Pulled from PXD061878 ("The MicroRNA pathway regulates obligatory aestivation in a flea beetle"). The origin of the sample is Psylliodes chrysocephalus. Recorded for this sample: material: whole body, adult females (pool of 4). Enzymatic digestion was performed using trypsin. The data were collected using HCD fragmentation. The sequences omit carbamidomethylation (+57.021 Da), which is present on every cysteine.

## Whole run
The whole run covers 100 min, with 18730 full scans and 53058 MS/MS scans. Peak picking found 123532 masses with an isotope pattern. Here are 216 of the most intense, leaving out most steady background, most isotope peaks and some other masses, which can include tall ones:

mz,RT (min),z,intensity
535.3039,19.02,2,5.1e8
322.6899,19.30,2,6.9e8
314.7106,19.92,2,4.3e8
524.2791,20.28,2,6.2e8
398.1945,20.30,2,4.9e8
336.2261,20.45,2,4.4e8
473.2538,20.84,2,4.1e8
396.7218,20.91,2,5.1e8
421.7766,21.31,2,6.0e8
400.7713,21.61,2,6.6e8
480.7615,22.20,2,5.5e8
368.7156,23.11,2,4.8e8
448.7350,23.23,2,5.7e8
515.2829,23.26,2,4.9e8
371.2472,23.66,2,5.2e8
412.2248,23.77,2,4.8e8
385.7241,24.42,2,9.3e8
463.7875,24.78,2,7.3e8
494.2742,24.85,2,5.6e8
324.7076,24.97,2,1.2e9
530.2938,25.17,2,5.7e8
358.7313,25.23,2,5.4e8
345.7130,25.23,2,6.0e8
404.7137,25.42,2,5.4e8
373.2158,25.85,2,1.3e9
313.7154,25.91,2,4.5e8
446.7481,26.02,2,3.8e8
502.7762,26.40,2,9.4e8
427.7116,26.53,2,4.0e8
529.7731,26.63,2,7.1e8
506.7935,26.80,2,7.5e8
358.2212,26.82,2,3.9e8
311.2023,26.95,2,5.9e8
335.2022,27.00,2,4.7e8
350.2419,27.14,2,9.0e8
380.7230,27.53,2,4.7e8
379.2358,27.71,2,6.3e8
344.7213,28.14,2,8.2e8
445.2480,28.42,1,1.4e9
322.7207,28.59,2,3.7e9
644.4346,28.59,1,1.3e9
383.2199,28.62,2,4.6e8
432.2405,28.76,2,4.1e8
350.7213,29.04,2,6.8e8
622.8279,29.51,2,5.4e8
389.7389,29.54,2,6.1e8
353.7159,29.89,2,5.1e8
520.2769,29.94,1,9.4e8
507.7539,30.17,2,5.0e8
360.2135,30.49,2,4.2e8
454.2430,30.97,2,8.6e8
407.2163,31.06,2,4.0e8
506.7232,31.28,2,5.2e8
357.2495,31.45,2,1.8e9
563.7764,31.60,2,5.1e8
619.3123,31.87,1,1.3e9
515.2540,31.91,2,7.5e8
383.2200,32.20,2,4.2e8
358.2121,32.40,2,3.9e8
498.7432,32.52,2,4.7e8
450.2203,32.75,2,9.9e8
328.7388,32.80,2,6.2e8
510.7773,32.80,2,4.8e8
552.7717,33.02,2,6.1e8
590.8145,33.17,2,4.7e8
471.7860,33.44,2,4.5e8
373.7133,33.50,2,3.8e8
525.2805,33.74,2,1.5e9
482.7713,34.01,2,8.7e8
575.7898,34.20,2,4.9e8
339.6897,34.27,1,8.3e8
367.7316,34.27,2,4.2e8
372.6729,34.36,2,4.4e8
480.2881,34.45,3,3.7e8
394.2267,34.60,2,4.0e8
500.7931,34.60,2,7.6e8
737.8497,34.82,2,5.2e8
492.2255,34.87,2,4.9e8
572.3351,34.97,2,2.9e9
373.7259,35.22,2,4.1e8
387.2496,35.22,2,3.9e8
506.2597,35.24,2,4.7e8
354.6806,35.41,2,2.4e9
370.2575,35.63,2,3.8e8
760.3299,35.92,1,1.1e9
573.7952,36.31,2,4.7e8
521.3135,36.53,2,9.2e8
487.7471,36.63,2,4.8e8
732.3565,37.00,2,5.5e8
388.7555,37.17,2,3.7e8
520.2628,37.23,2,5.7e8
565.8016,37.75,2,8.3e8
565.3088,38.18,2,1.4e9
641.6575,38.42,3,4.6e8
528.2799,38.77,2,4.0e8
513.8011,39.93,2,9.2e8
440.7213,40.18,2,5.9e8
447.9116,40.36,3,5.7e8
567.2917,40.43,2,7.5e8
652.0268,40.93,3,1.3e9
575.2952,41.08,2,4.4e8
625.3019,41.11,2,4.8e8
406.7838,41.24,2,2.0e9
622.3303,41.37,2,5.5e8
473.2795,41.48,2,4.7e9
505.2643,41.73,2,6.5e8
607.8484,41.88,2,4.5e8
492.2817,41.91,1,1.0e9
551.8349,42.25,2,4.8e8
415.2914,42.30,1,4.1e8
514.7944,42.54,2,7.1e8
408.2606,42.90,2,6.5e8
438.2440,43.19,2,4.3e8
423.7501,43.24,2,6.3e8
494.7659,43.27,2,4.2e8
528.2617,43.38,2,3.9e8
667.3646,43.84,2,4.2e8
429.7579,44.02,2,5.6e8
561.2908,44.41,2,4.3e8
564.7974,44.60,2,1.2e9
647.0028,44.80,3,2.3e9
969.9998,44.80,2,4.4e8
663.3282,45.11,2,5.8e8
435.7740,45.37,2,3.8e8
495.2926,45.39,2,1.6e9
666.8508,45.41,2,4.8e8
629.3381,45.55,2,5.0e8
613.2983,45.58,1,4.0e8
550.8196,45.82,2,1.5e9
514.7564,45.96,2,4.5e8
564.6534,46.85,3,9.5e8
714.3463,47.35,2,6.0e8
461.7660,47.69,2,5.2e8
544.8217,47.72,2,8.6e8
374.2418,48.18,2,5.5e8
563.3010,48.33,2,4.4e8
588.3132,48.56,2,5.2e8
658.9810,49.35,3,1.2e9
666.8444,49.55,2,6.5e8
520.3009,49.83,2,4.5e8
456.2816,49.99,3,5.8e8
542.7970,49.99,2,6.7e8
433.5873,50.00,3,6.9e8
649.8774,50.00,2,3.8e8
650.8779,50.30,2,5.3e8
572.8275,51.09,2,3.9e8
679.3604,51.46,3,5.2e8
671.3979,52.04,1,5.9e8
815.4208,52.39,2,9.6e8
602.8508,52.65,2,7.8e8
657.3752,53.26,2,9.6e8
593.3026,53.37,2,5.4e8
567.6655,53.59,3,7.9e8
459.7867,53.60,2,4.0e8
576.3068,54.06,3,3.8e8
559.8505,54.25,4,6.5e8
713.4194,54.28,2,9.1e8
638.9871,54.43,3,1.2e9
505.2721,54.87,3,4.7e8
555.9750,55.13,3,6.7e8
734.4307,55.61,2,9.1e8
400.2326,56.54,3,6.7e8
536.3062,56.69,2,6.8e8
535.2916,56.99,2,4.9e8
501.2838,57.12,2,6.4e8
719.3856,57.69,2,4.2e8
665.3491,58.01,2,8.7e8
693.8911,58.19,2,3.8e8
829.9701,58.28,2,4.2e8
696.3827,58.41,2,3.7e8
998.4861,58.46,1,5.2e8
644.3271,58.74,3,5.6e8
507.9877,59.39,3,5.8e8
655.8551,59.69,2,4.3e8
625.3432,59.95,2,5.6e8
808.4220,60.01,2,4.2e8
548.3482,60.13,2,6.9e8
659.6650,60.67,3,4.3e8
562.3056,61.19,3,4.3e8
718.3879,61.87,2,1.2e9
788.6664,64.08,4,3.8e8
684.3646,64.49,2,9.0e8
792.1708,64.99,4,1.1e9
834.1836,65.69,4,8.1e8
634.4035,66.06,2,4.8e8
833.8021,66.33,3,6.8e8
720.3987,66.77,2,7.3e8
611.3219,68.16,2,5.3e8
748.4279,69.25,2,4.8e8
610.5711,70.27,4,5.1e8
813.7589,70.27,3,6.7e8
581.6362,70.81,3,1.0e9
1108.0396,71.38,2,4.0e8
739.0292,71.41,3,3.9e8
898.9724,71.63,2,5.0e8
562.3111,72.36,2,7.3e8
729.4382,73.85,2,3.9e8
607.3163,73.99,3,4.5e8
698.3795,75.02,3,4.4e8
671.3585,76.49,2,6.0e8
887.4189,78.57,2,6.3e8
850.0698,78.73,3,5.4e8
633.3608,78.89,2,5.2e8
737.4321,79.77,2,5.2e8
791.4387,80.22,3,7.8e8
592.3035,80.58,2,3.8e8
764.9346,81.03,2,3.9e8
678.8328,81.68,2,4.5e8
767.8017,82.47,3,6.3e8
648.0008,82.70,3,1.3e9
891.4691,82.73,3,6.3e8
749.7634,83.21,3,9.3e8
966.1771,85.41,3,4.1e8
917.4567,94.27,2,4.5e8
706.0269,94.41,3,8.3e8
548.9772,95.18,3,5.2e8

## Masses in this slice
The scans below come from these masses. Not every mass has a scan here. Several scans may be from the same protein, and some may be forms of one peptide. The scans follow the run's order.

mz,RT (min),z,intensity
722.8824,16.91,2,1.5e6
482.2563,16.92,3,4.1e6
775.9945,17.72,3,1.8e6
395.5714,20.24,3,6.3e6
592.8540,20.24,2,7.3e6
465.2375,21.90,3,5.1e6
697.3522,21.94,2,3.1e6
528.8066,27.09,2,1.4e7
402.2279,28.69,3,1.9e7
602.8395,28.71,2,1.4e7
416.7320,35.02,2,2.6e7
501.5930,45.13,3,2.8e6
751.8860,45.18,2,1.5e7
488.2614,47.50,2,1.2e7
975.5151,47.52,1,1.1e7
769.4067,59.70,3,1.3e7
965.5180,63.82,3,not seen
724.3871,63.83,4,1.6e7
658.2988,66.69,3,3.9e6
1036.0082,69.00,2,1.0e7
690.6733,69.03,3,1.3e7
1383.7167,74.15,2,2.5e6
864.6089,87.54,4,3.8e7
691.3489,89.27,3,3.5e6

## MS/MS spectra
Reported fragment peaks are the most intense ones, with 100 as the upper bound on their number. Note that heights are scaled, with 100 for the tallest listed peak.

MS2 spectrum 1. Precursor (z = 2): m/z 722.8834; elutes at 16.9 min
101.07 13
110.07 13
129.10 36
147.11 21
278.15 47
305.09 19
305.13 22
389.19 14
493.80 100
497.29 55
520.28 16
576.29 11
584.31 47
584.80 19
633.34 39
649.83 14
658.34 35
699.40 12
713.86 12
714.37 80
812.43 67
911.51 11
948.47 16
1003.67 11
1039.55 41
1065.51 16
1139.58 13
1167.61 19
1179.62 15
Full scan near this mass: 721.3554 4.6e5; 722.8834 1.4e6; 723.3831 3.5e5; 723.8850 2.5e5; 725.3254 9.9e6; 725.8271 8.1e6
Fragment ions:
ion	m/z
imm. Q	101.07
y1-H2O	129.10
y1	147.11
y2	278.15
y3-NH3	389.19
b4	497.29
b9²⁺	520.28
b5	584.31
y5	633.34
b11²⁺	649.83
precursor-NH3²⁺	714.37
b7	812.43
b8	911.51
y8	948.47
b9	1039.55
b10	1167.61
Leading candidate: RKPDSIDVQQMK, 0.99
Protein: Moesin/ezrin/radixin homolog 1 (PSYICH_LOCUS7310, A0A9P0GAJ8)

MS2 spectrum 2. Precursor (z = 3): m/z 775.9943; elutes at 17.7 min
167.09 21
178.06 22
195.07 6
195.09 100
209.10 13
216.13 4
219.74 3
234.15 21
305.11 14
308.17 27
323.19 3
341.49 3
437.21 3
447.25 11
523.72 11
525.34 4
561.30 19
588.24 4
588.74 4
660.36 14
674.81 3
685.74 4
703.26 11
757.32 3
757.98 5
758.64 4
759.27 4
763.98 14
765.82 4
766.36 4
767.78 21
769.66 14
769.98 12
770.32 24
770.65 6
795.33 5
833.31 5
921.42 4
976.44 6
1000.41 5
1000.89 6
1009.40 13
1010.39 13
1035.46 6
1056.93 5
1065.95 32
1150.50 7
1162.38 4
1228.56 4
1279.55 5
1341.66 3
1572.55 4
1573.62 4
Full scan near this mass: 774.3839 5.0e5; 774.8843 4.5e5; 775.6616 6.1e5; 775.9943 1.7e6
Fragment ions:
ion	m/z
a2	167.09
b2	195.09
y2-H2O	216.13
y2	234.15
b3	308.17
y5	447.25
b9²⁺	523.72
y6	561.30
b10²⁺	588.24
b10²⁺ isotope	588.74
y7	660.36
b12²⁺	703.26
y14-NH3²⁺	757.32
b13-NH3²⁺	759.27
y14²⁺	765.82
b13²⁺	767.78
precursor-H2O³⁺	769.66
precursor-NH3³⁺	769.98
precursor-NH3³⁺ isotope	770.32
b7	795.33
b14²⁺	833.31
y18-H2O²⁺	1000.41
y18-NH3²⁺	1000.89
y18²⁺	1009.40
y10	1035.46
y19-H2O²⁺	1056.93
y19²⁺	1065.95
y11	1150.50
y12	1279.55
Leading candidate: GHLEENDHNEDDEMVNGGVSK isolated at M+1, 0.99
Protein: Moesin/ezrin/radixin homolog 1 (PSYICH_LOCUS7310, A0A9P0GAJ8)

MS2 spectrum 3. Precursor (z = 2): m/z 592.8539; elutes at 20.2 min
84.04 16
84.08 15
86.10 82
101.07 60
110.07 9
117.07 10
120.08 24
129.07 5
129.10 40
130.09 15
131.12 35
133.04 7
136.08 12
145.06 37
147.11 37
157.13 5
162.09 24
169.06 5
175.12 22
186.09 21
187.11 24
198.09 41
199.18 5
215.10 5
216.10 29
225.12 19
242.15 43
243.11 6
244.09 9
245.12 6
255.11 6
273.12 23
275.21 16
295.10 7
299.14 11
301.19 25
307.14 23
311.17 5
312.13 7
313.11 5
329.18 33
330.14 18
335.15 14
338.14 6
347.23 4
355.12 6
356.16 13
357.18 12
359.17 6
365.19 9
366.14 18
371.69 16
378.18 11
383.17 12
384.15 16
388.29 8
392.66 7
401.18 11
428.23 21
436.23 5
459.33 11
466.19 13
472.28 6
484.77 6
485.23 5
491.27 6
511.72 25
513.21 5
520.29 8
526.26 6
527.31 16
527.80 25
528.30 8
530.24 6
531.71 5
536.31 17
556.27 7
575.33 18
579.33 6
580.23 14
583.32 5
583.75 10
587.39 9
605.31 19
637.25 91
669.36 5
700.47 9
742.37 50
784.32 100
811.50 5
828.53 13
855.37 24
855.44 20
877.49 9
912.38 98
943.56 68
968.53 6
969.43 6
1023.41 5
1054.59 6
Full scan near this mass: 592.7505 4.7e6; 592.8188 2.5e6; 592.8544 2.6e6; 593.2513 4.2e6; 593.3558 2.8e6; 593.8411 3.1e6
Fragment ions:
ion	m/z
imm. Q-NH3	84.04
imm. K-NH3	84.08
imm. L/I	86.10
imm. Q	101.07
y1-H2O	129.10
y1-NH3	130.09
y1	147.11
b2-NH3	225.12
b2	242.15
y2	275.21
a3	329.18
b3	357.18
y3	388.29
y4	459.33
y8²⁺	472.28
b4	485.23
y9-H2O²⁺	527.31
y9-NH3²⁺	527.80
y9²⁺	536.31
y5	587.39
y6	700.47
y7-NH3	811.50
y7	828.53
y8	943.56
y9-NH3	1054.59
Leading candidate: LQDQLQALKK, 0.99
Protein: Moesin/ezrin/radixin homolog 1 (PSYICH_LOCUS7310, A0A9P0GAJ8)

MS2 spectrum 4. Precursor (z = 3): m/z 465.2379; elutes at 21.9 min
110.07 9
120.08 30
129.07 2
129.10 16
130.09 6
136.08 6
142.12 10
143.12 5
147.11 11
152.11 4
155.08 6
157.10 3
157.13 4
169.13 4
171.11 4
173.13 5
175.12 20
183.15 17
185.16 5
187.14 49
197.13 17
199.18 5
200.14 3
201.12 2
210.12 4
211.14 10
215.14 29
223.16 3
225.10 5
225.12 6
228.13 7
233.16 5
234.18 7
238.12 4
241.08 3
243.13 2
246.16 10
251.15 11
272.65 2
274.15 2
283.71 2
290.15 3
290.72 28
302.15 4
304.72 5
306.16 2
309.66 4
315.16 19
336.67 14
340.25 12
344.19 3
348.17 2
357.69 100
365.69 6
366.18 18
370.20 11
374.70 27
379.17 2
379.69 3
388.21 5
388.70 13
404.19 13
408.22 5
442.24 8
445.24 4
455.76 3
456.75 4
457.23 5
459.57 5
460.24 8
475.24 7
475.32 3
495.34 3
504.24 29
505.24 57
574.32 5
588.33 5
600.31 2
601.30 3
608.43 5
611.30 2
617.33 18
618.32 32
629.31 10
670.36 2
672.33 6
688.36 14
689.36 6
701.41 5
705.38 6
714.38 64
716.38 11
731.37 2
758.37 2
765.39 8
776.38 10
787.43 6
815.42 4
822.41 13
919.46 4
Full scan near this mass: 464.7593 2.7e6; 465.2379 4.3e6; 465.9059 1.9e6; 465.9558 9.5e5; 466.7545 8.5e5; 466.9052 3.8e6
Fragment ions:
ion	m/z
imm. H	110.07
imm. F	120.08
y1	175.12
a2	223.16
b4²⁺	238.12
b2	251.15
y2	290.15
PGF internal	302.15
b6-H2O²⁺	306.16
y5²⁺	309.66
b6²⁺	315.16
b3-H2O	370.20
HSPG internal	379.17
b7-H2O²⁺	379.69
b3	388.21
b7²⁺	388.70
y3	404.19
b8²⁺	445.24
b4-H2O	457.23
y8²⁺	460.24
b4	475.24
y4	505.24
y5-H2O	600.31
y5-NH3	601.30
b6-H2O	611.30
y5	618.32
b6	629.31
b7-H2O	758.37
y6	765.39
b7	776.38
y7	822.41
y8	919.46
Leading candidate: HLHSPGFLTNDR, 0.99
Protein: Moesin/ezrin/radixin homolog 1 (PSYICH_LOCUS7310, A0A9P0GAJ8)

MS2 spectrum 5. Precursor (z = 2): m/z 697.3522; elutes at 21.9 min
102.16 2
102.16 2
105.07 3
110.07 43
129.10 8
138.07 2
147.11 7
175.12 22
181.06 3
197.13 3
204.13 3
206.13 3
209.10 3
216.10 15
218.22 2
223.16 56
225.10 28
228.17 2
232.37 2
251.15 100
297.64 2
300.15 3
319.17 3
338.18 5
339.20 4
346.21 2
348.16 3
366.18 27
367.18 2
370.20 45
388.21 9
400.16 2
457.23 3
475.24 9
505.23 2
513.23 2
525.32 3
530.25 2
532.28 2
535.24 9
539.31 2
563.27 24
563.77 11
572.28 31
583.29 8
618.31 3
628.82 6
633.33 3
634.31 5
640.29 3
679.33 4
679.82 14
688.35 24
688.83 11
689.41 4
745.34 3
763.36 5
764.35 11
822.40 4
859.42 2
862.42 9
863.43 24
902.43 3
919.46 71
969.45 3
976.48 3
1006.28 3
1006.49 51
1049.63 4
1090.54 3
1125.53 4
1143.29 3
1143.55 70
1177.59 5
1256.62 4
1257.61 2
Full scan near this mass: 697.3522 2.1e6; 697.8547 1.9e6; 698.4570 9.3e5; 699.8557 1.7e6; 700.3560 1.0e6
The same neutral mass as scan 4, in a different charge state and at about the same time. Shared peaks include scan 4's b2, b3, b4, y1, y4, y5, y7 and y8.
Fragment ions:
ion	m/z
imm. H	110.07
y1	175.12
a2	223.16
HS internal	225.10
b2	251.15
LHS internal	338.18
b3-H2O	370.20
b3	388.21
b4-H2O	457.23
b4	475.24
y4	505.23
y10-H2O²⁺	563.27
y10-NH3²⁺	563.77
y10²⁺	572.28
y5	618.31
y11²⁺	628.82
precursor-H2O²⁺	688.35
precursor-NH3²⁺	688.83
y7	822.40
y8-NH3	902.43
y8	919.46
y9	1006.49
y10-H2O	1125.53
y10	1143.55
y11	1256.62
Leading candidate: HLHSPGFLTNDR, 0.99
Protein: Moesin/ezrin/radixin homolog 1 (PSYICH_LOCUS7310, A0A9P0GAJ8)
Likely interfering peptide: SQSNIVEVSESGR, 2+, precursor 696.34. Ions: b2 216.10, y3 319.17, b5 530.25, y5 535.24, y7 763.36

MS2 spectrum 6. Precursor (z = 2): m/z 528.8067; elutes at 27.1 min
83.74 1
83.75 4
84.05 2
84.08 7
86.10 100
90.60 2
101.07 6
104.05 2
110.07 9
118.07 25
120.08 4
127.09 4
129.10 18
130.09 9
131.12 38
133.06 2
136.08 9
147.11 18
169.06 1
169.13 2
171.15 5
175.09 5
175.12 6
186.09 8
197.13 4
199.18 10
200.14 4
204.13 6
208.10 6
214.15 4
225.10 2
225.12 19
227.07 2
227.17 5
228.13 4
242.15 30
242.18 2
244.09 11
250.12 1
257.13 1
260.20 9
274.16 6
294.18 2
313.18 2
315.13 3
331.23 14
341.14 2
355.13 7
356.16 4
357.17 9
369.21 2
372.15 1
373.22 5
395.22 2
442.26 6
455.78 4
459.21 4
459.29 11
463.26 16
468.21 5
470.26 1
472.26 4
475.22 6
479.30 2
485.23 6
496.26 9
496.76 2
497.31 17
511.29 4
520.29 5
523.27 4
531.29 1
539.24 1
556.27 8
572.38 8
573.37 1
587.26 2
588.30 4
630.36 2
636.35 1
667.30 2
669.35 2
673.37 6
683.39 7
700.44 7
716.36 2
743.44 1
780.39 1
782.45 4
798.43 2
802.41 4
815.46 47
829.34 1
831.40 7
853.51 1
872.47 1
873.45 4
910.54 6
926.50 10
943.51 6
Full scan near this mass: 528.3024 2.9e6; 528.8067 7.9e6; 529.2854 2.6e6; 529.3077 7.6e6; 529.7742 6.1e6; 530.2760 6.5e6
Against scan 3, this peptide measures about 128.09 Da lighter. The peaks in common include that scan's b2, b3, b4 and y1. Shifted by that mass: scan 3's y3 to 260.20 (y2 here), y4 to 331.23 (y3 here), y5 to 459.29 (y4 here), y6 to 572.38 (y5 here), y7 to 700.44 (y6 here).
Fragment ions:
ion	m/z
imm. Q-NH3	84.05
imm. K-NH3	84.08
imm. L/I	86.10
imm. Q	101.07
y1-H2O	129.10
y1-NH3	130.09
y1	147.11
a2	214.15
b2-NH3	225.12
b2	242.15
QD internal	244.09
y2	260.20
LQA internal	313.18
y3	331.23
b3	357.17
QDQ internal	372.15
y4-NH3	442.26
y4	459.29
y8-H2O²⁺	463.26
b4-NH3	468.21
y8²⁺	472.26
b4	485.23
precursor-NH3²⁺	520.29
y5	572.38
y6	700.44
b7-NH3	780.39
y7-NH3	798.43
y7	815.46
y8-NH3	926.50
y8	943.51
Leading candidate: LQDQLQALK, 0.99
Protein: Moesin/ezrin/radixin homolog 1 (PSYICH_LOCUS7310, A0A9P0GAJ8)

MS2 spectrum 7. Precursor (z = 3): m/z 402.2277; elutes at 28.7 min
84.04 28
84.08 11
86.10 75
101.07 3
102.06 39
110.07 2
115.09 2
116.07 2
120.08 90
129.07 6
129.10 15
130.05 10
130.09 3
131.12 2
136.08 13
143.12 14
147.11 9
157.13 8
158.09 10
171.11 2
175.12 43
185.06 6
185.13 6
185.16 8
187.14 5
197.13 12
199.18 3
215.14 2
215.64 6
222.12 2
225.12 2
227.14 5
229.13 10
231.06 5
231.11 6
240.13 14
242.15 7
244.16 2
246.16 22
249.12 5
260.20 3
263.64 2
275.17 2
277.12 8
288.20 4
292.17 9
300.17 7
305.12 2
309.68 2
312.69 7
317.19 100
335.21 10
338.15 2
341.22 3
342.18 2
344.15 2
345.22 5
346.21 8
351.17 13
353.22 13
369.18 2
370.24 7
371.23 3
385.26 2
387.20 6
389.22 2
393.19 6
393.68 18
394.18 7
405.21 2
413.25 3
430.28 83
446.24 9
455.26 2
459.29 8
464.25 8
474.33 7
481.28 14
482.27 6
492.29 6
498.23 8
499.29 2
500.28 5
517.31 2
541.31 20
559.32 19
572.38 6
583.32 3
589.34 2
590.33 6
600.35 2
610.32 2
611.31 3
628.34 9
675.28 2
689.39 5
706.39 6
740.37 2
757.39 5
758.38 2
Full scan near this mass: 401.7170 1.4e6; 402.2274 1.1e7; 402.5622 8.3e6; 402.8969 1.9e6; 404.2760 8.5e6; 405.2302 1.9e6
Fragment ions:
ion	m/z
imm. E-H2O	84.04
imm. K-NH3	84.08
imm. L/I	86.10
imm. Q	101.07
a1	102.06
imm. F	120.08
IA-CO internal	157.13
y1-NH3	158.09
y1	175.12
IA internal	185.13
y4²⁺	215.64
y2-NH3	229.13
b2-H2O	240.13
LQ internal	242.15
y2	246.16
FE-CO internal	249.12
FE internal	277.12
y3-NH3	300.17
y3	317.19
b3-H2O	353.22
KLQ internal	370.24
b3	371.23
LQF internal	389.22
y4-NH3	413.25
y4	430.28
b4-H2O	481.28
b4	499.29
KLQF internal	517.31
y5-H2O	541.31
y5	559.32
b5-H2O	628.34
y6	706.39
b6-H2O	757.39
Leading candidate: EKLQFEIAAR, 0.99
Protein: Moesin/ezrin/radixin homolog 1 (PSYICH_LOCUS7310, A0A9P0GAJ8)

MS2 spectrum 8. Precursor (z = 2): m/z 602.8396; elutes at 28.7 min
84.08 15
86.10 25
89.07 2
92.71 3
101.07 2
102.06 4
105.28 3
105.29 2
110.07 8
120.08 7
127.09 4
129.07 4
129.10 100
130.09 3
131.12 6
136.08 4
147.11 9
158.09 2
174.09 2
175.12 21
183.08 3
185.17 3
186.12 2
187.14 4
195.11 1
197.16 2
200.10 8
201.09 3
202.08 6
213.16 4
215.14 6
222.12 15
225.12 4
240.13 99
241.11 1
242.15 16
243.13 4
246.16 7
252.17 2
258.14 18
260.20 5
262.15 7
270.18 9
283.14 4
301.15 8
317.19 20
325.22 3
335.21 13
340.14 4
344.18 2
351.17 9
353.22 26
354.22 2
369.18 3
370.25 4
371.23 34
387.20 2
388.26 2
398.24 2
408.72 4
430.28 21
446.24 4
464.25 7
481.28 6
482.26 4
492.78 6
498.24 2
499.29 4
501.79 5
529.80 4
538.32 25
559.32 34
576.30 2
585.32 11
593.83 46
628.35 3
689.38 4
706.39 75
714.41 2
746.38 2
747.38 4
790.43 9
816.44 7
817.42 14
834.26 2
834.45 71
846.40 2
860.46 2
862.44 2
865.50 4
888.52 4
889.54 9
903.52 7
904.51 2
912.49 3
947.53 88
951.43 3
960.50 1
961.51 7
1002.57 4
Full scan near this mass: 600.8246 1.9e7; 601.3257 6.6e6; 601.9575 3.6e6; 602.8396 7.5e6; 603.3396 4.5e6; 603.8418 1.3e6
The same neutral mass as scan 7, at another charge and at about the same time. The peaks in common include that scan's b3, b4, y1, y2, y3, y4, y5 and y6.
Fragment ions:
ion	m/z
imm. K-NH3	84.08
imm. L/I	86.10
imm. Q	101.07
a1	102.06
imm. F	120.08
y1-NH3	158.09
y1	175.12
EI-CO internal	215.14
EI-H2O internal	225.12
b2-H2O	240.13
LQ internal	242.15
EI internal	243.13
y2	246.16
b2	258.14
y3	317.19
b3-H2O	353.22
KLQ internal	370.25
b3	371.23
y7-H2O²⁺	408.72
y4	430.28
b4-H2O	481.28
b4-NH3	482.26
b4	499.29
y9-NH3²⁺	529.80
y9²⁺	538.32
y5	559.32
precursor-H2O²⁺	593.83
b5-H2O	628.35
y6	706.39
y7-H2O	816.44
y7-NH3	817.42
y7	834.45
y8	947.53
Leading candidate: EKLQFEIAAR, 0.99
Protein: Moesin/ezrin/radixin homolog 1 (PSYICH_LOCUS7310, A0A9P0GAJ8)

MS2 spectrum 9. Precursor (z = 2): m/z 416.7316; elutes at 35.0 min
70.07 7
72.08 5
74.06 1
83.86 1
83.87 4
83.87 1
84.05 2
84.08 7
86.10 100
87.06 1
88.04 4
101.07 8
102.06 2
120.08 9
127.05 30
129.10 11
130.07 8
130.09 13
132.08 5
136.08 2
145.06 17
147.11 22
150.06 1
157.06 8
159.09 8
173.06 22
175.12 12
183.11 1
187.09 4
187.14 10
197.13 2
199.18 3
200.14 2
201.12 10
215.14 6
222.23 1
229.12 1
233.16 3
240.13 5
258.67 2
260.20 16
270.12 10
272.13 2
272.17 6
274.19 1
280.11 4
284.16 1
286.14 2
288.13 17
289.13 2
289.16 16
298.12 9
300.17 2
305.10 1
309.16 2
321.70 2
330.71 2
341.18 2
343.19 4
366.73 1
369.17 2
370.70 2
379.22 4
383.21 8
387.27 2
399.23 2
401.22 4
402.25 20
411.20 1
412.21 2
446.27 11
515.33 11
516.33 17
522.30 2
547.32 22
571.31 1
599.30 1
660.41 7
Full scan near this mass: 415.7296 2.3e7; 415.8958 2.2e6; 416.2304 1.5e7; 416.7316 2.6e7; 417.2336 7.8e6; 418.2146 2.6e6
Fragment ions:
ion	m/z
imm. T	74.06
imm. K-NH3	84.08
imm. L/I	86.10
imm. D	88.04
y1-H2O	129.10
y1-NH3	130.09
a2	145.06
y1	147.11
imm. W	159.09
b2	173.06
LT-CO internal	187.14
LT-H2O internal	197.13
DL-CO internal	201.12
LT internal	215.14
DL internal	229.12
y2	260.20
TW-H2O internal	270.12
WI-CO internal	272.17
b3	286.14
TW internal	288.13
WI internal	300.17
y5-H2O²⁺	321.70
y5²⁺	330.71
b4-H2O	369.17
y6-H2O²⁺	379.22
LTW-H2O internal	383.21
LTW internal	401.22
y3	446.27
y4	547.32
y5	660.41
Leading candidate: GDLTWIK, 0.98
Protein: Moesin/ezrin/radixin homolog 1 (PSYICH_LOCUS7310, A0A9P0GAJ8)

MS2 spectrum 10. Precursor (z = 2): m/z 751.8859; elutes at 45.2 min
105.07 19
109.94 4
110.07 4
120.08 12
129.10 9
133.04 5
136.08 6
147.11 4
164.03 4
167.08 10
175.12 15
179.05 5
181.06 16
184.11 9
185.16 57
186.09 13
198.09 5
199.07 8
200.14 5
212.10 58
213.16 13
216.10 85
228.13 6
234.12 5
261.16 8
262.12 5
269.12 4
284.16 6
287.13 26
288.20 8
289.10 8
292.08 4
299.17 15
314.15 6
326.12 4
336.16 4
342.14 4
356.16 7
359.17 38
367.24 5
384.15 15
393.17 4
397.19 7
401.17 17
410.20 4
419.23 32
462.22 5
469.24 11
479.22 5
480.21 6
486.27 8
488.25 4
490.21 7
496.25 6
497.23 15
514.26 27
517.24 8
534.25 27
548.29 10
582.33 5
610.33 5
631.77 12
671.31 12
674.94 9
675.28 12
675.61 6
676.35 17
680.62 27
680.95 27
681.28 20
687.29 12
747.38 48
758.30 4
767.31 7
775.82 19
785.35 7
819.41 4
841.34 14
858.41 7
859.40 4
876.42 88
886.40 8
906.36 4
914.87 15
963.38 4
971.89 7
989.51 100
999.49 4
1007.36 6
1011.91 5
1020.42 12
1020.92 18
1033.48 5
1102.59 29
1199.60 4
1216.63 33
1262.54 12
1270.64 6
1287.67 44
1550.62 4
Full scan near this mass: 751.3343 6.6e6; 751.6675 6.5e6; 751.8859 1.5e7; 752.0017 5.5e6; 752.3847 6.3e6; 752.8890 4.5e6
Fragment ions:
ion	m/z
y1	175.12
AN internal	186.09
b2-H2O	198.09
b2-NH3	199.07
NL-CO internal	200.14
b2	216.10
NL internal	228.13
b3-H2O	269.12
b3	287.13
y2	288.20
ANL internal	299.17
QAN internal	314.15
b4-NH3	384.15
b4	401.17
a5	486.27
b5-H2O	496.25
b5-NH3	497.23
b5	514.26
y4	548.29
y5	676.35
y6	747.38
y7-H2O	858.41
y7-NH3	859.40
y7	876.42
y8	989.51
y9	1102.59
y10	1216.63
y11-NH3	1270.64
y11	1287.67
Leading candidate: SQANLLEAQEMIR, 0.99
Protein: Moesin/ezrin/radixin homolog 1 (PSYICH_LOCUS7310, A0A9P0GAJ8)

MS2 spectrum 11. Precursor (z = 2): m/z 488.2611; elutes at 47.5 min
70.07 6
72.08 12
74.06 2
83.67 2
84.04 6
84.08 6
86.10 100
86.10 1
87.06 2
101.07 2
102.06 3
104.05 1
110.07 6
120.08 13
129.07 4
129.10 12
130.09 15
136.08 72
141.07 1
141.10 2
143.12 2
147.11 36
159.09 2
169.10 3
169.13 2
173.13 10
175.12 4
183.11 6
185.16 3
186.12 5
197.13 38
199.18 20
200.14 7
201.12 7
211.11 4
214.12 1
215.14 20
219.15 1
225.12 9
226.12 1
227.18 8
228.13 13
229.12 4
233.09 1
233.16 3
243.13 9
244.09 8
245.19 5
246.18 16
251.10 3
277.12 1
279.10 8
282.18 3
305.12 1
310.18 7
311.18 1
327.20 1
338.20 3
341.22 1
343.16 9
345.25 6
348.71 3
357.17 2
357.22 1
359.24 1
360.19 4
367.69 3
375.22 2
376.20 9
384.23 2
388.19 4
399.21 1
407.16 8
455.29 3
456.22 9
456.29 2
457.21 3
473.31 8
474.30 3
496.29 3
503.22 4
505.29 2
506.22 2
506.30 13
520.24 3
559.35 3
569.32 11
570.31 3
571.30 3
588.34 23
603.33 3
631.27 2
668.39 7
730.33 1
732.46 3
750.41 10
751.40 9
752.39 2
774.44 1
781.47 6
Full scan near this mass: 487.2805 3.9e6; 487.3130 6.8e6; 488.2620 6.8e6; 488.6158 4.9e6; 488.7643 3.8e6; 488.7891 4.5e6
Fragment ions:
ion	m/z
imm. V	72.08
a1	84.04
imm. K-NH3	84.08
imm. L/I	86.10
imm. Q	101.07
y1-H2O	129.10
y1-NH3	130.09
imm. Y	136.08
y1	147.11
a2	197.13
QV-CO internal	200.14
b2	225.12
QV internal	228.13
DQ internal	244.09
y2	246.18
YD-CO internal	251.10
YD internal	279.10
QVV internal	327.20
DQV internal	343.16
y3	345.25
a3	360.19
y6-NH3²⁺	367.69
y6²⁺	376.20
b3	388.19
YDQ internal	407.16
y4-H2O	455.29
y4	473.31
b4	503.22
YDQV internal	506.22
LYDQ internal	520.24
y5-NH3	571.30
y5	588.34
b5	631.27
y6	751.40
Leading candidate: [Gln->pyro-Glu]-QLYDQVVK, 0.99
Protein: Moesin/ezrin/radixin homolog 1 (PSYICH_LOCUS7310, A0A9P0GAJ8)

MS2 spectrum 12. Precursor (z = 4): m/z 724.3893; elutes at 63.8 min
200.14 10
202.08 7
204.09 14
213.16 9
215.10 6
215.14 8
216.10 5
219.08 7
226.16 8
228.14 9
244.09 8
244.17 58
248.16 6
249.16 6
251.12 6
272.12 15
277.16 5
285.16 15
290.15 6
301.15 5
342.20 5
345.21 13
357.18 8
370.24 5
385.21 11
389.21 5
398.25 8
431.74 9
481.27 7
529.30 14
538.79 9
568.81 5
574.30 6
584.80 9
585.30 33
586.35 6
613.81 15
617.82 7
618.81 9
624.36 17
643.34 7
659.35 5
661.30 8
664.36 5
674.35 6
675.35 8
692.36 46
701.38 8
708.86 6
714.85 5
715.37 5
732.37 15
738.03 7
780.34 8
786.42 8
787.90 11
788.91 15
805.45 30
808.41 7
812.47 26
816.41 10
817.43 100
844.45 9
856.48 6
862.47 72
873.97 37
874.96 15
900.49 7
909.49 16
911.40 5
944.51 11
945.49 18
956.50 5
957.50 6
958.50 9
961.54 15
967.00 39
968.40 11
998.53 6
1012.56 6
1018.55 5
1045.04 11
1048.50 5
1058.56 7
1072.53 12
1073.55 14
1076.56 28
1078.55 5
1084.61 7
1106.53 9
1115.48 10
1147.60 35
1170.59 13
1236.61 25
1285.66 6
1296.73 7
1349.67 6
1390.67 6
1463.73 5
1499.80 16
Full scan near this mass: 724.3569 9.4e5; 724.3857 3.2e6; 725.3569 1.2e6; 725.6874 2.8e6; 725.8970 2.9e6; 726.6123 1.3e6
Fragment ions:
ion	m/z
LN-CO internal	200.14
VD internal	215.10
LT internal	215.14
DQ-CO internal	216.10
y2-H2O	226.16
LN internal	228.14
DQ internal	244.09
y2	244.17
LY-CO internal	249.16
GVD internal	272.12
LY internal	277.16
GLN internal	285.16
y3	345.21
DQL internal	357.18
LGVD internal	385.21
b8²⁺	431.74
b9²⁺	481.27
b5	529.30
b10²⁺	538.79
b11²⁺	574.30
y10²⁺	618.81
b6-H2O	674.35
y11²⁺	675.35
b6	692.36
y6	701.38
y12²⁺	732.37
y13²⁺	788.91
b7	805.45
y14-H2O²⁺	808.41
y7	816.41
y14²⁺	817.43
b8-H2O	844.45
b8	862.47
y15²⁺	873.97
y16-H2O²⁺	900.49
y16²⁺	909.49
y8	944.51
b9	961.54
y17²⁺	967.00
y19²⁺	1045.04
b10-H2O	1058.56
y9	1073.55
b10	1076.56
b11	1147.60
y10	1236.61
y12	1463.73
Leading candidate: KGTELYLGVDALGLNIYEKDDQLTPK isolated at M+1, 0.99
Protein: Moesin/ezrin/radixin homolog 1 (PSYICH_LOCUS7310, A0A9P0GAJ8)

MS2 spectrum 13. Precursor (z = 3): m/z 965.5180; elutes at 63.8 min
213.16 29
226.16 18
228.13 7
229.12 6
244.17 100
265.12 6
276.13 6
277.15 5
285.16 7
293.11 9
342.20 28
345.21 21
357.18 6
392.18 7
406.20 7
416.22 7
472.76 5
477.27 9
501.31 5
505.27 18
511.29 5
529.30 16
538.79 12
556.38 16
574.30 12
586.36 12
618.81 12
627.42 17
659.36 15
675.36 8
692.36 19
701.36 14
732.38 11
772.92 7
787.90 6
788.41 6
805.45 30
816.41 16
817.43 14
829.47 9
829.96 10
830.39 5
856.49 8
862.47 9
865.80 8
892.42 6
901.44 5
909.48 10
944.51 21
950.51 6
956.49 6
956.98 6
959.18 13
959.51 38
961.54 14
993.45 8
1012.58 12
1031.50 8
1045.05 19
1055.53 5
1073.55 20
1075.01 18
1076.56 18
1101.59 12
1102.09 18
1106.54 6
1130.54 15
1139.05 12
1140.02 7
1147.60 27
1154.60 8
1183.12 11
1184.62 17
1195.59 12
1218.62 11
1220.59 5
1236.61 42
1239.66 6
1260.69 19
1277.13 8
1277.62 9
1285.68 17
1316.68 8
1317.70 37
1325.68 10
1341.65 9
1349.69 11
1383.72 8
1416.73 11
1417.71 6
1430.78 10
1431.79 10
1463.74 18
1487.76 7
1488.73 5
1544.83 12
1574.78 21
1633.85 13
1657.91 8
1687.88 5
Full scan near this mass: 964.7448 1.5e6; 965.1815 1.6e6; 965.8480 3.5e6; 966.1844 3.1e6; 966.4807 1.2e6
Fragment ions:
ion	m/z
y2-H2O	226.16
LN internal	228.13
y2	244.17
YE-CO internal	265.12
LY internal	277.15
GLN internal	285.16
YE internal	293.11
y3	345.21
DQL internal	357.18
ELY internal	406.20
b4	416.22
y8²⁺	472.76
b5-H2O	511.29
b5	529.30
b10²⁺	538.79
b11²⁺	574.30
y5	586.36
y10²⁺	618.81
b13²⁺	659.36
y11²⁺	675.36
b6	692.36
y12²⁺	732.38
b15²⁺	772.92
b7-NH3	788.41
b7	805.45
y7	816.41
y14²⁺	817.43
b16²⁺	829.47
b8	862.47
y16²⁺	909.48
y8	944.51
precursor-H2O³⁺	959.18
precursor-NH3³⁺	959.51
b9	961.54
y19²⁺	1045.05
y9-H2O	1055.53
y9	1073.55
b10	1076.56
y20²⁺	1101.59
y20²⁺ isotope	1102.09
b11	1147.60
b21²⁺	1154.60
y21²⁺	1183.12
b22²⁺	1218.62
y10	1236.61
y22²⁺	1239.66
b12	1260.69
b24-H2O²⁺	1316.68
b13	1317.70
b24²⁺	1325.68
y11	1349.69
b14	1430.78
b14 isotope	1431.79
y12	1463.74
b15	1544.83
y14	1633.85
b16	1657.91
Leading candidate: KGTELYLGVDALGLNIYEKDDQLTPK isolated at M+1, 0.90
Protein: Moesin/ezrin/radixin homolog 1 (PSYICH_LOCUS7310, A0A9P0GAJ8)

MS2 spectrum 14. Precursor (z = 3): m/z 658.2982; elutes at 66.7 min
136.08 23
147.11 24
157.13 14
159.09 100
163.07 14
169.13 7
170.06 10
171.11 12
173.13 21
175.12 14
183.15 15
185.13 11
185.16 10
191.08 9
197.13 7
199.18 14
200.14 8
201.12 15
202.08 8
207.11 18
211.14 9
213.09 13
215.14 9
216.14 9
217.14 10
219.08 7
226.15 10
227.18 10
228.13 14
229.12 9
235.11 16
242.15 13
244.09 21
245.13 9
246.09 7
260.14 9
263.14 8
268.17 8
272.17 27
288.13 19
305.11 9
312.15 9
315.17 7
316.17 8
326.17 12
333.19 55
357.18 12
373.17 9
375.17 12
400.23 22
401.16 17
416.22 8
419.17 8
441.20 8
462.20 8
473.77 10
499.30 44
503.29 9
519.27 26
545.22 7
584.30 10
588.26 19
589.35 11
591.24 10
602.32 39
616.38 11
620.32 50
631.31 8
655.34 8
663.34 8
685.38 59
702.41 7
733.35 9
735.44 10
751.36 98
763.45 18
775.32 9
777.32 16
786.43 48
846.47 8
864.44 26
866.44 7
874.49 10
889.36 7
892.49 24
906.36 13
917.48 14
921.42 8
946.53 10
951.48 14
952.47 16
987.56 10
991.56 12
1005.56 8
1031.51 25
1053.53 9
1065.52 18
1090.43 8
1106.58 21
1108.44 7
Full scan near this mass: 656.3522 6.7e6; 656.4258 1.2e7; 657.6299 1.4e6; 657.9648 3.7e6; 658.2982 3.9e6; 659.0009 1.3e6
Fragment ions:
ion	m/z
y1	147.11
imm. W	159.09
a2	191.08
b2	219.08
y3²⁺	260.14
y2-NH3	316.17
y2	333.19
MTW-H2O internal	401.16
MTW internal	419.17
b4	462.20
y3	519.27
b9-H2O²⁺	545.22
b5	591.24
y4	620.32
y5-H2O	733.35
y5	751.36
b6	777.32
y6	864.44
b7	906.36
y7	951.48
y7 isotope	952.47
y8	1065.52
b9-NH3	1090.43
Leading candidate: MSKDEWENSIMTWWK isolated at M+2, 0.99
Protein: Moesin/ezrin/radixin homolog 1 (PSYICH_LOCUS7310, A0A9P0GAJ8)

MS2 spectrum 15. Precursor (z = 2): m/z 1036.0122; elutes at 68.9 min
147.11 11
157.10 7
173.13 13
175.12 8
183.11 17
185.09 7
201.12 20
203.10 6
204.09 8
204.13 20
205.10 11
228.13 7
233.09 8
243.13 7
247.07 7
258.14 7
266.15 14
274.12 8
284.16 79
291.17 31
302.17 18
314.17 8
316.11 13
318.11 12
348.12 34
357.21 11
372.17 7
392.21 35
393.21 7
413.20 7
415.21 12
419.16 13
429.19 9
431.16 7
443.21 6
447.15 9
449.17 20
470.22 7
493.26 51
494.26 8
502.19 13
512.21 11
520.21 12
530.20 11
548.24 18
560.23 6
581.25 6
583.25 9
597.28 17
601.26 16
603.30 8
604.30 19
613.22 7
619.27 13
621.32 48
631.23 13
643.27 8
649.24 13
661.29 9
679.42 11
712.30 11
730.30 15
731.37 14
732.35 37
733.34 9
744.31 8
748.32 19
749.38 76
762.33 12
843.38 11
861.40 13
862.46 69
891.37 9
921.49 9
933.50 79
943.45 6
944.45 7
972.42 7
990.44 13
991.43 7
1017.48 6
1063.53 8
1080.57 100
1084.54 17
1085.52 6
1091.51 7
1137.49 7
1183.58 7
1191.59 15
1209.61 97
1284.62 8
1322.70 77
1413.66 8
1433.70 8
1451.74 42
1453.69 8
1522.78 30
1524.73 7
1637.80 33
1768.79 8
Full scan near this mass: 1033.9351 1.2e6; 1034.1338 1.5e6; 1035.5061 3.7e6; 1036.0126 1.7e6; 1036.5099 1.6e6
Fragment ions:
ion	m/z
y1	147.11
a2	173.13
b2-H2O	183.11
TT-H2O internal	185.09
b2	201.12
TT internal	203.10
y2	204.13
TM-CO internal	205.10
TM internal	233.09
EL internal	243.13
MD internal	247.07
b3-H2O	284.16
y3	291.17
b3	302.17
MDA internal	318.11
TMD internal	348.12
ELE internal	372.17
y4	392.21
TMDA internal	419.16
DAEL internal	429.19
AELE internal	443.21
TTMD internal	449.17
y5	493.26
b5	548.24
b6-H2O	601.26
y6-NH3	604.30
b6	619.27
y6	621.32
y7-H2O	731.37
y7-NH3	732.35
b7	748.32
y7	749.38
b8	861.40
y8	862.46
y9	933.50
b9-H2O	972.42
b9	990.44
y10	1080.57
y11-H2O	1191.59
y11	1209.61
y12	1322.70
y13	1451.74
y14	1522.78
y15	1637.80
Leading candidate: VTTMDAELEFAIQQTTSGK isolated at M+1, 0.99
Protein: Moesin/ezrin/radixin homolog 1 (PSYICH_LOCUS7310, A0A9P0GAJ8)

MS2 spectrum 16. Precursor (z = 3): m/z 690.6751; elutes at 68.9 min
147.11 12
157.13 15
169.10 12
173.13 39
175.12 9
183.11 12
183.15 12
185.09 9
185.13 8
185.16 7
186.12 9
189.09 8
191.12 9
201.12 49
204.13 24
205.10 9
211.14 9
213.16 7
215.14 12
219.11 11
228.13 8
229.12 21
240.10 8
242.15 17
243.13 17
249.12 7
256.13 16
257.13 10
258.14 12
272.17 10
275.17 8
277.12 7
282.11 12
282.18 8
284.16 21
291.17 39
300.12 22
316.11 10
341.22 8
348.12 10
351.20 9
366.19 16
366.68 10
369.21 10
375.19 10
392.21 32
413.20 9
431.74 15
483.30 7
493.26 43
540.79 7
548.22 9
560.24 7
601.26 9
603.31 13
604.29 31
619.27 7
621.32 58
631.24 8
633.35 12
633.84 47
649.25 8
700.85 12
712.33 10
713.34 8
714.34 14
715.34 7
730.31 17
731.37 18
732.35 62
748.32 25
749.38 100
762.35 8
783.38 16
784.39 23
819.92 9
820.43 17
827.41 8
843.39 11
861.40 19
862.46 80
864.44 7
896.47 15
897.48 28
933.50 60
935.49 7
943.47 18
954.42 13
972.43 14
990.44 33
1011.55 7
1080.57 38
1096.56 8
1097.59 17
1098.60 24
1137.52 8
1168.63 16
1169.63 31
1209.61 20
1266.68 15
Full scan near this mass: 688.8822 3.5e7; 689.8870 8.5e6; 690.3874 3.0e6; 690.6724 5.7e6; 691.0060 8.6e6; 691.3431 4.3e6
Fragment ions:
ion	m/z
y1	147.11
AI-CO internal	157.13
a2	173.13
b2-H2O	183.11
AI internal	185.13
y2-H2O	186.12
TS internal	189.09
FA-CO internal	191.12
b2	201.12
y2	204.13
EL-CO internal	215.14
FA internal	219.11
IQ internal	242.15
EL internal	243.13
EF-CO internal	249.12
QQ internal	257.13
EF internal	277.12
b3-H2O	284.16
y3	291.17
DAE internal	316.11
TMD internal	348.12
y7-H2O²⁺	366.19
y7²⁺	375.19
y4	392.21
y8²⁺	431.74
y5	493.26
y10²⁺	540.79
b6-H2O	601.26
y6-H2O	603.31
y6-NH3	604.29
y6	621.32
b7-H2O	730.31
y7-H2O	731.37
y7-NH3	732.35
b7	748.32
y7	749.38
b8-H2O	843.39
b8	861.40
y8	862.46
y9	933.50
b9-H2O	972.43
b9	990.44
y10	1080.57
b10	1137.52
y11	1209.61
Leading candidate: VTTMDAELEFAIQQTTSGK, 0.99
Protein: Moesin/ezrin/radixin homolog 1 (PSYICH_LOCUS7310, A0A9P0GAJ8)

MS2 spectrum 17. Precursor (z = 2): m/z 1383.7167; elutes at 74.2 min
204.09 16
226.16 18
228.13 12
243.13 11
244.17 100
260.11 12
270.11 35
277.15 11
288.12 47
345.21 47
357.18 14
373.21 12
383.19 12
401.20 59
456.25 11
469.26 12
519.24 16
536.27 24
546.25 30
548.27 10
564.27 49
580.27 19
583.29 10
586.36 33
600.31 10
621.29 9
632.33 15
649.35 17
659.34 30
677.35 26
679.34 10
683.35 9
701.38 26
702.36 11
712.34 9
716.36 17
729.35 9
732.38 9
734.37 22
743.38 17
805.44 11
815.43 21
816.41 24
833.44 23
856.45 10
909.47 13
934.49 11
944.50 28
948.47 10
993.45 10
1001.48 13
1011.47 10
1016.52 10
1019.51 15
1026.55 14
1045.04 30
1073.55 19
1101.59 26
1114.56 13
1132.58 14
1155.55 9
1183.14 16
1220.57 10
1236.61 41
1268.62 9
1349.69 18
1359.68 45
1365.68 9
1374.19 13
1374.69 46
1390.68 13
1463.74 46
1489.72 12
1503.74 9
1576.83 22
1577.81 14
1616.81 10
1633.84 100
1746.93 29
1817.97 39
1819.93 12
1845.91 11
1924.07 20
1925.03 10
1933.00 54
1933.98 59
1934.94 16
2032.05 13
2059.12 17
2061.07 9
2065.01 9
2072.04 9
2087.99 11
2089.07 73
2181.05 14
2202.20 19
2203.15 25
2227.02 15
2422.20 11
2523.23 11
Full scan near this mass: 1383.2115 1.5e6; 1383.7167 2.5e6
Fragment ions:
ion	m/z
y2-H2O	226.16
LN internal	228.13
EL internal	243.13
y2	244.17
b3-H2O	270.11
LY internal	277.15
b3	288.12
y3	345.21
DQL internal	357.18
a4	373.21
b4-H2O	383.19
b4	401.20
a5	536.27
b5-H2O	546.25
b5	564.27
y5	586.36
a6	649.35
b6-H2O	659.34
b6	677.35
y6	701.38
b7-H2O	716.36
y12²⁺	732.38
b7	734.37
a8	805.44
b8-H2O	815.43
y7	816.41
b8	833.44
y16²⁺	909.47
y8	944.50
b9	948.47
b10-H2O	1001.48
y18²⁺	1016.52
b10	1019.51
y19²⁺	1045.04
y9	1073.55
y20²⁺	1101.59
b11-H2O	1114.56
b11	1132.58
y21²⁺	1183.14
y10	1236.61
y11	1349.69
precursor-H2O²⁺	1374.19
precursor-NH3²⁺	1374.69
y12	1463.74
y13	1576.83
y14-NH3	1616.81
y14	1633.84
y15	1746.93
y16	1817.97
y17	1933.00
y18	2032.05
b19	2065.01
y19-NH3	2072.04
y19	2089.07
y20	2202.20
Leading candidate: GTELYLGVDALGLNIYEKDDQLTPK isolated at M+1, 0.99
Protein: Moesin/ezrin/radixin homolog 1 (PSYICH_LOCUS7310, A0A9P0GAJ8)

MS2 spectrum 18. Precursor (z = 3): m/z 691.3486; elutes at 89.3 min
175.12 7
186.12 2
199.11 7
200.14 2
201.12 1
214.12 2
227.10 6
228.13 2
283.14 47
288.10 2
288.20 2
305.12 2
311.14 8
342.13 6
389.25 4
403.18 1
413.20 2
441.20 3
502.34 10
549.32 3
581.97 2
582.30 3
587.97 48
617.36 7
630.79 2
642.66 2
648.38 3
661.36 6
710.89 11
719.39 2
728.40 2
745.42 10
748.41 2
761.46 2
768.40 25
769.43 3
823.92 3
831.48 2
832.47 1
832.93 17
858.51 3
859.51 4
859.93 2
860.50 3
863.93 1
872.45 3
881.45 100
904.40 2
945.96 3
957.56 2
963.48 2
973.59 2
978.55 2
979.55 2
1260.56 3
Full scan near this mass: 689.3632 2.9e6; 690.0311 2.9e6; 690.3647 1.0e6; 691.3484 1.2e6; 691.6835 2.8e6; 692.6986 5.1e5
Fragment ions:
ion	m/z
y1	175.12
y3-H2O²⁺	186.12
PE-CO internal	199.11
PE internal	227.10
a2	283.14
y2	288.20
b2	311.14
PED internal	342.13
y3	389.25
PEDV internal	441.20
y4	502.34
y15³⁺	587.97
y5	617.36
y11²⁺	661.36
y12²⁺	710.89
y6-NH3	728.40
y6	745.42
y13²⁺	768.40
y14-H2O²⁺	823.92
y14²⁺	832.93
y7	858.51
y15-H2O²⁺	872.45
y15²⁺	881.45
Leading candidate: FYPEDVAQELIQDITLR plus a sodium ion in place of a proton (+21.982 Da), site not determined, 0.90
Protein: Moesin/ezrin/radixin homolog 1 (PSYICH_LOCUS7310, A0A9P0GAJ8)

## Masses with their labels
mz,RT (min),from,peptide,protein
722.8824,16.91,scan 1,RKPDSIDVQQMK,Moesin/ezrin/radixin homolog 1 (A0A9P0GAJ8)
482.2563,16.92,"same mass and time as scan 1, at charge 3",RKPDSIDVQQMK,Moesin/ezrin/radixin homolog 1 (A0A9P0GAJ8)
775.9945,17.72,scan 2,GHLEENDHNEDDEMVNGGVSK isolated at M+1,Moesin/ezrin/radixin homolog 1 (A0A9P0GAJ8)
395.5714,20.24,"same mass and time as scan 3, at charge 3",LQDQLQALKK,Moesin/ezrin/radixin homolog 1 (A0A9P0GAJ8)
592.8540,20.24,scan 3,LQDQLQALKK,Moesin/ezrin/radixin homolog 1 (A0A9P0GAJ8)
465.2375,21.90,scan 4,HLHSPGFLTNDR,Moesin/ezrin/radixin homolog 1 (A0A9P0GAJ8)
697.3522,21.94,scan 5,HLHSPGFLTNDR,Moesin/ezrin/radixin homolog 1 (A0A9P0GAJ8)
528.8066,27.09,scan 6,LQDQLQALK,Moesin/ezrin/radixin homolog 1 (A0A9P0GAJ8)
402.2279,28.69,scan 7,EKLQFEIAAR,Moesin/ezrin/radixin homolog 1 (A0A9P0GAJ8)
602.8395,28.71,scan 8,EKLQFEIAAR,Moesin/ezrin/radixin homolog 1 (A0A9P0GAJ8)
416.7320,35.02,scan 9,GDLTWIK,Moesin/ezrin/radixin homolog 1 (A0A9P0GAJ8)
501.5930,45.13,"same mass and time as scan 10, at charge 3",SQANLLEAQEMIR,Moesin/ezrin/radixin homolog 1 (A0A9P0GAJ8)
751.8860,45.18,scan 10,SQANLLEAQEMIR,Moesin/ezrin/radixin homolog 1 (A0A9P0GAJ8)
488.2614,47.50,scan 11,[Gln->pyro-Glu]-QLYDQVVK,Moesin/ezrin/radixin homolog 1 (A0A9P0GAJ8)
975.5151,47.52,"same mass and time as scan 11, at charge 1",[Gln->pyro-Glu]-QLYDQVVK,Moesin/ezrin/radixin homolog 1 (A0A9P0GAJ8)
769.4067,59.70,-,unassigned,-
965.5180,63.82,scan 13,KGTELYLGVDALGLNIYEKDDQLTPK isolated at M+1,Moesin/ezrin/radixin homolog 1 (A0A9P0GAJ8)
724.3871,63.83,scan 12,KGTELYLGVDALGLNIYEKDDQLTPK isolated at M+1,Moesin/ezrin/radixin homolog 1 (A0A9P0GAJ8)
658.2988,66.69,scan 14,MSKDEWENSIMTWWK isolated at M+2,Moesin/ezrin/radixin homolog 1 (A0A9P0GAJ8)
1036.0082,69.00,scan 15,VTTMDAELEFAIQQTTSGK isolated at M+1,Moesin/ezrin/radixin homolog 1 (A0A9P0GAJ8)
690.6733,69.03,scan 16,VTTMDAELEFAIQQTTSGK,Moesin/ezrin/radixin homolog 1 (A0A9P0GAJ8)
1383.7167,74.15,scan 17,GTELYLGVDALGLNIYEKDDQLTPK isolated at M+1,Moesin/ezrin/radixin homolog 1 (A0A9P0GAJ8)
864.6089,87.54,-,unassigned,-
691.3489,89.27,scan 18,"FYPEDVAQELIQDITLR and a sodium ion in place of a proton (+21.982 Da), position not fixed by the fragments",Moesin/ezrin/radixin homolog 1 (A0A9P0GAJ8)

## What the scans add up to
- Scans 1, 2, 3, 4, 5, 6, 7, 8, 9, 10, 11, 12, 13, 14, 15, 16, 17 and 18: 14 peptides of Moesin/ezrin/radixin homolog 1 (PSYICH_LOCUS7310, A0A9P0GAJ8). These scans cover residues 11-37, 56-62, 86-102, 142-153, 165-179, 214-239, 297-308, 323-332, 356-368, 465-485 and 510-519 of its 569 residues.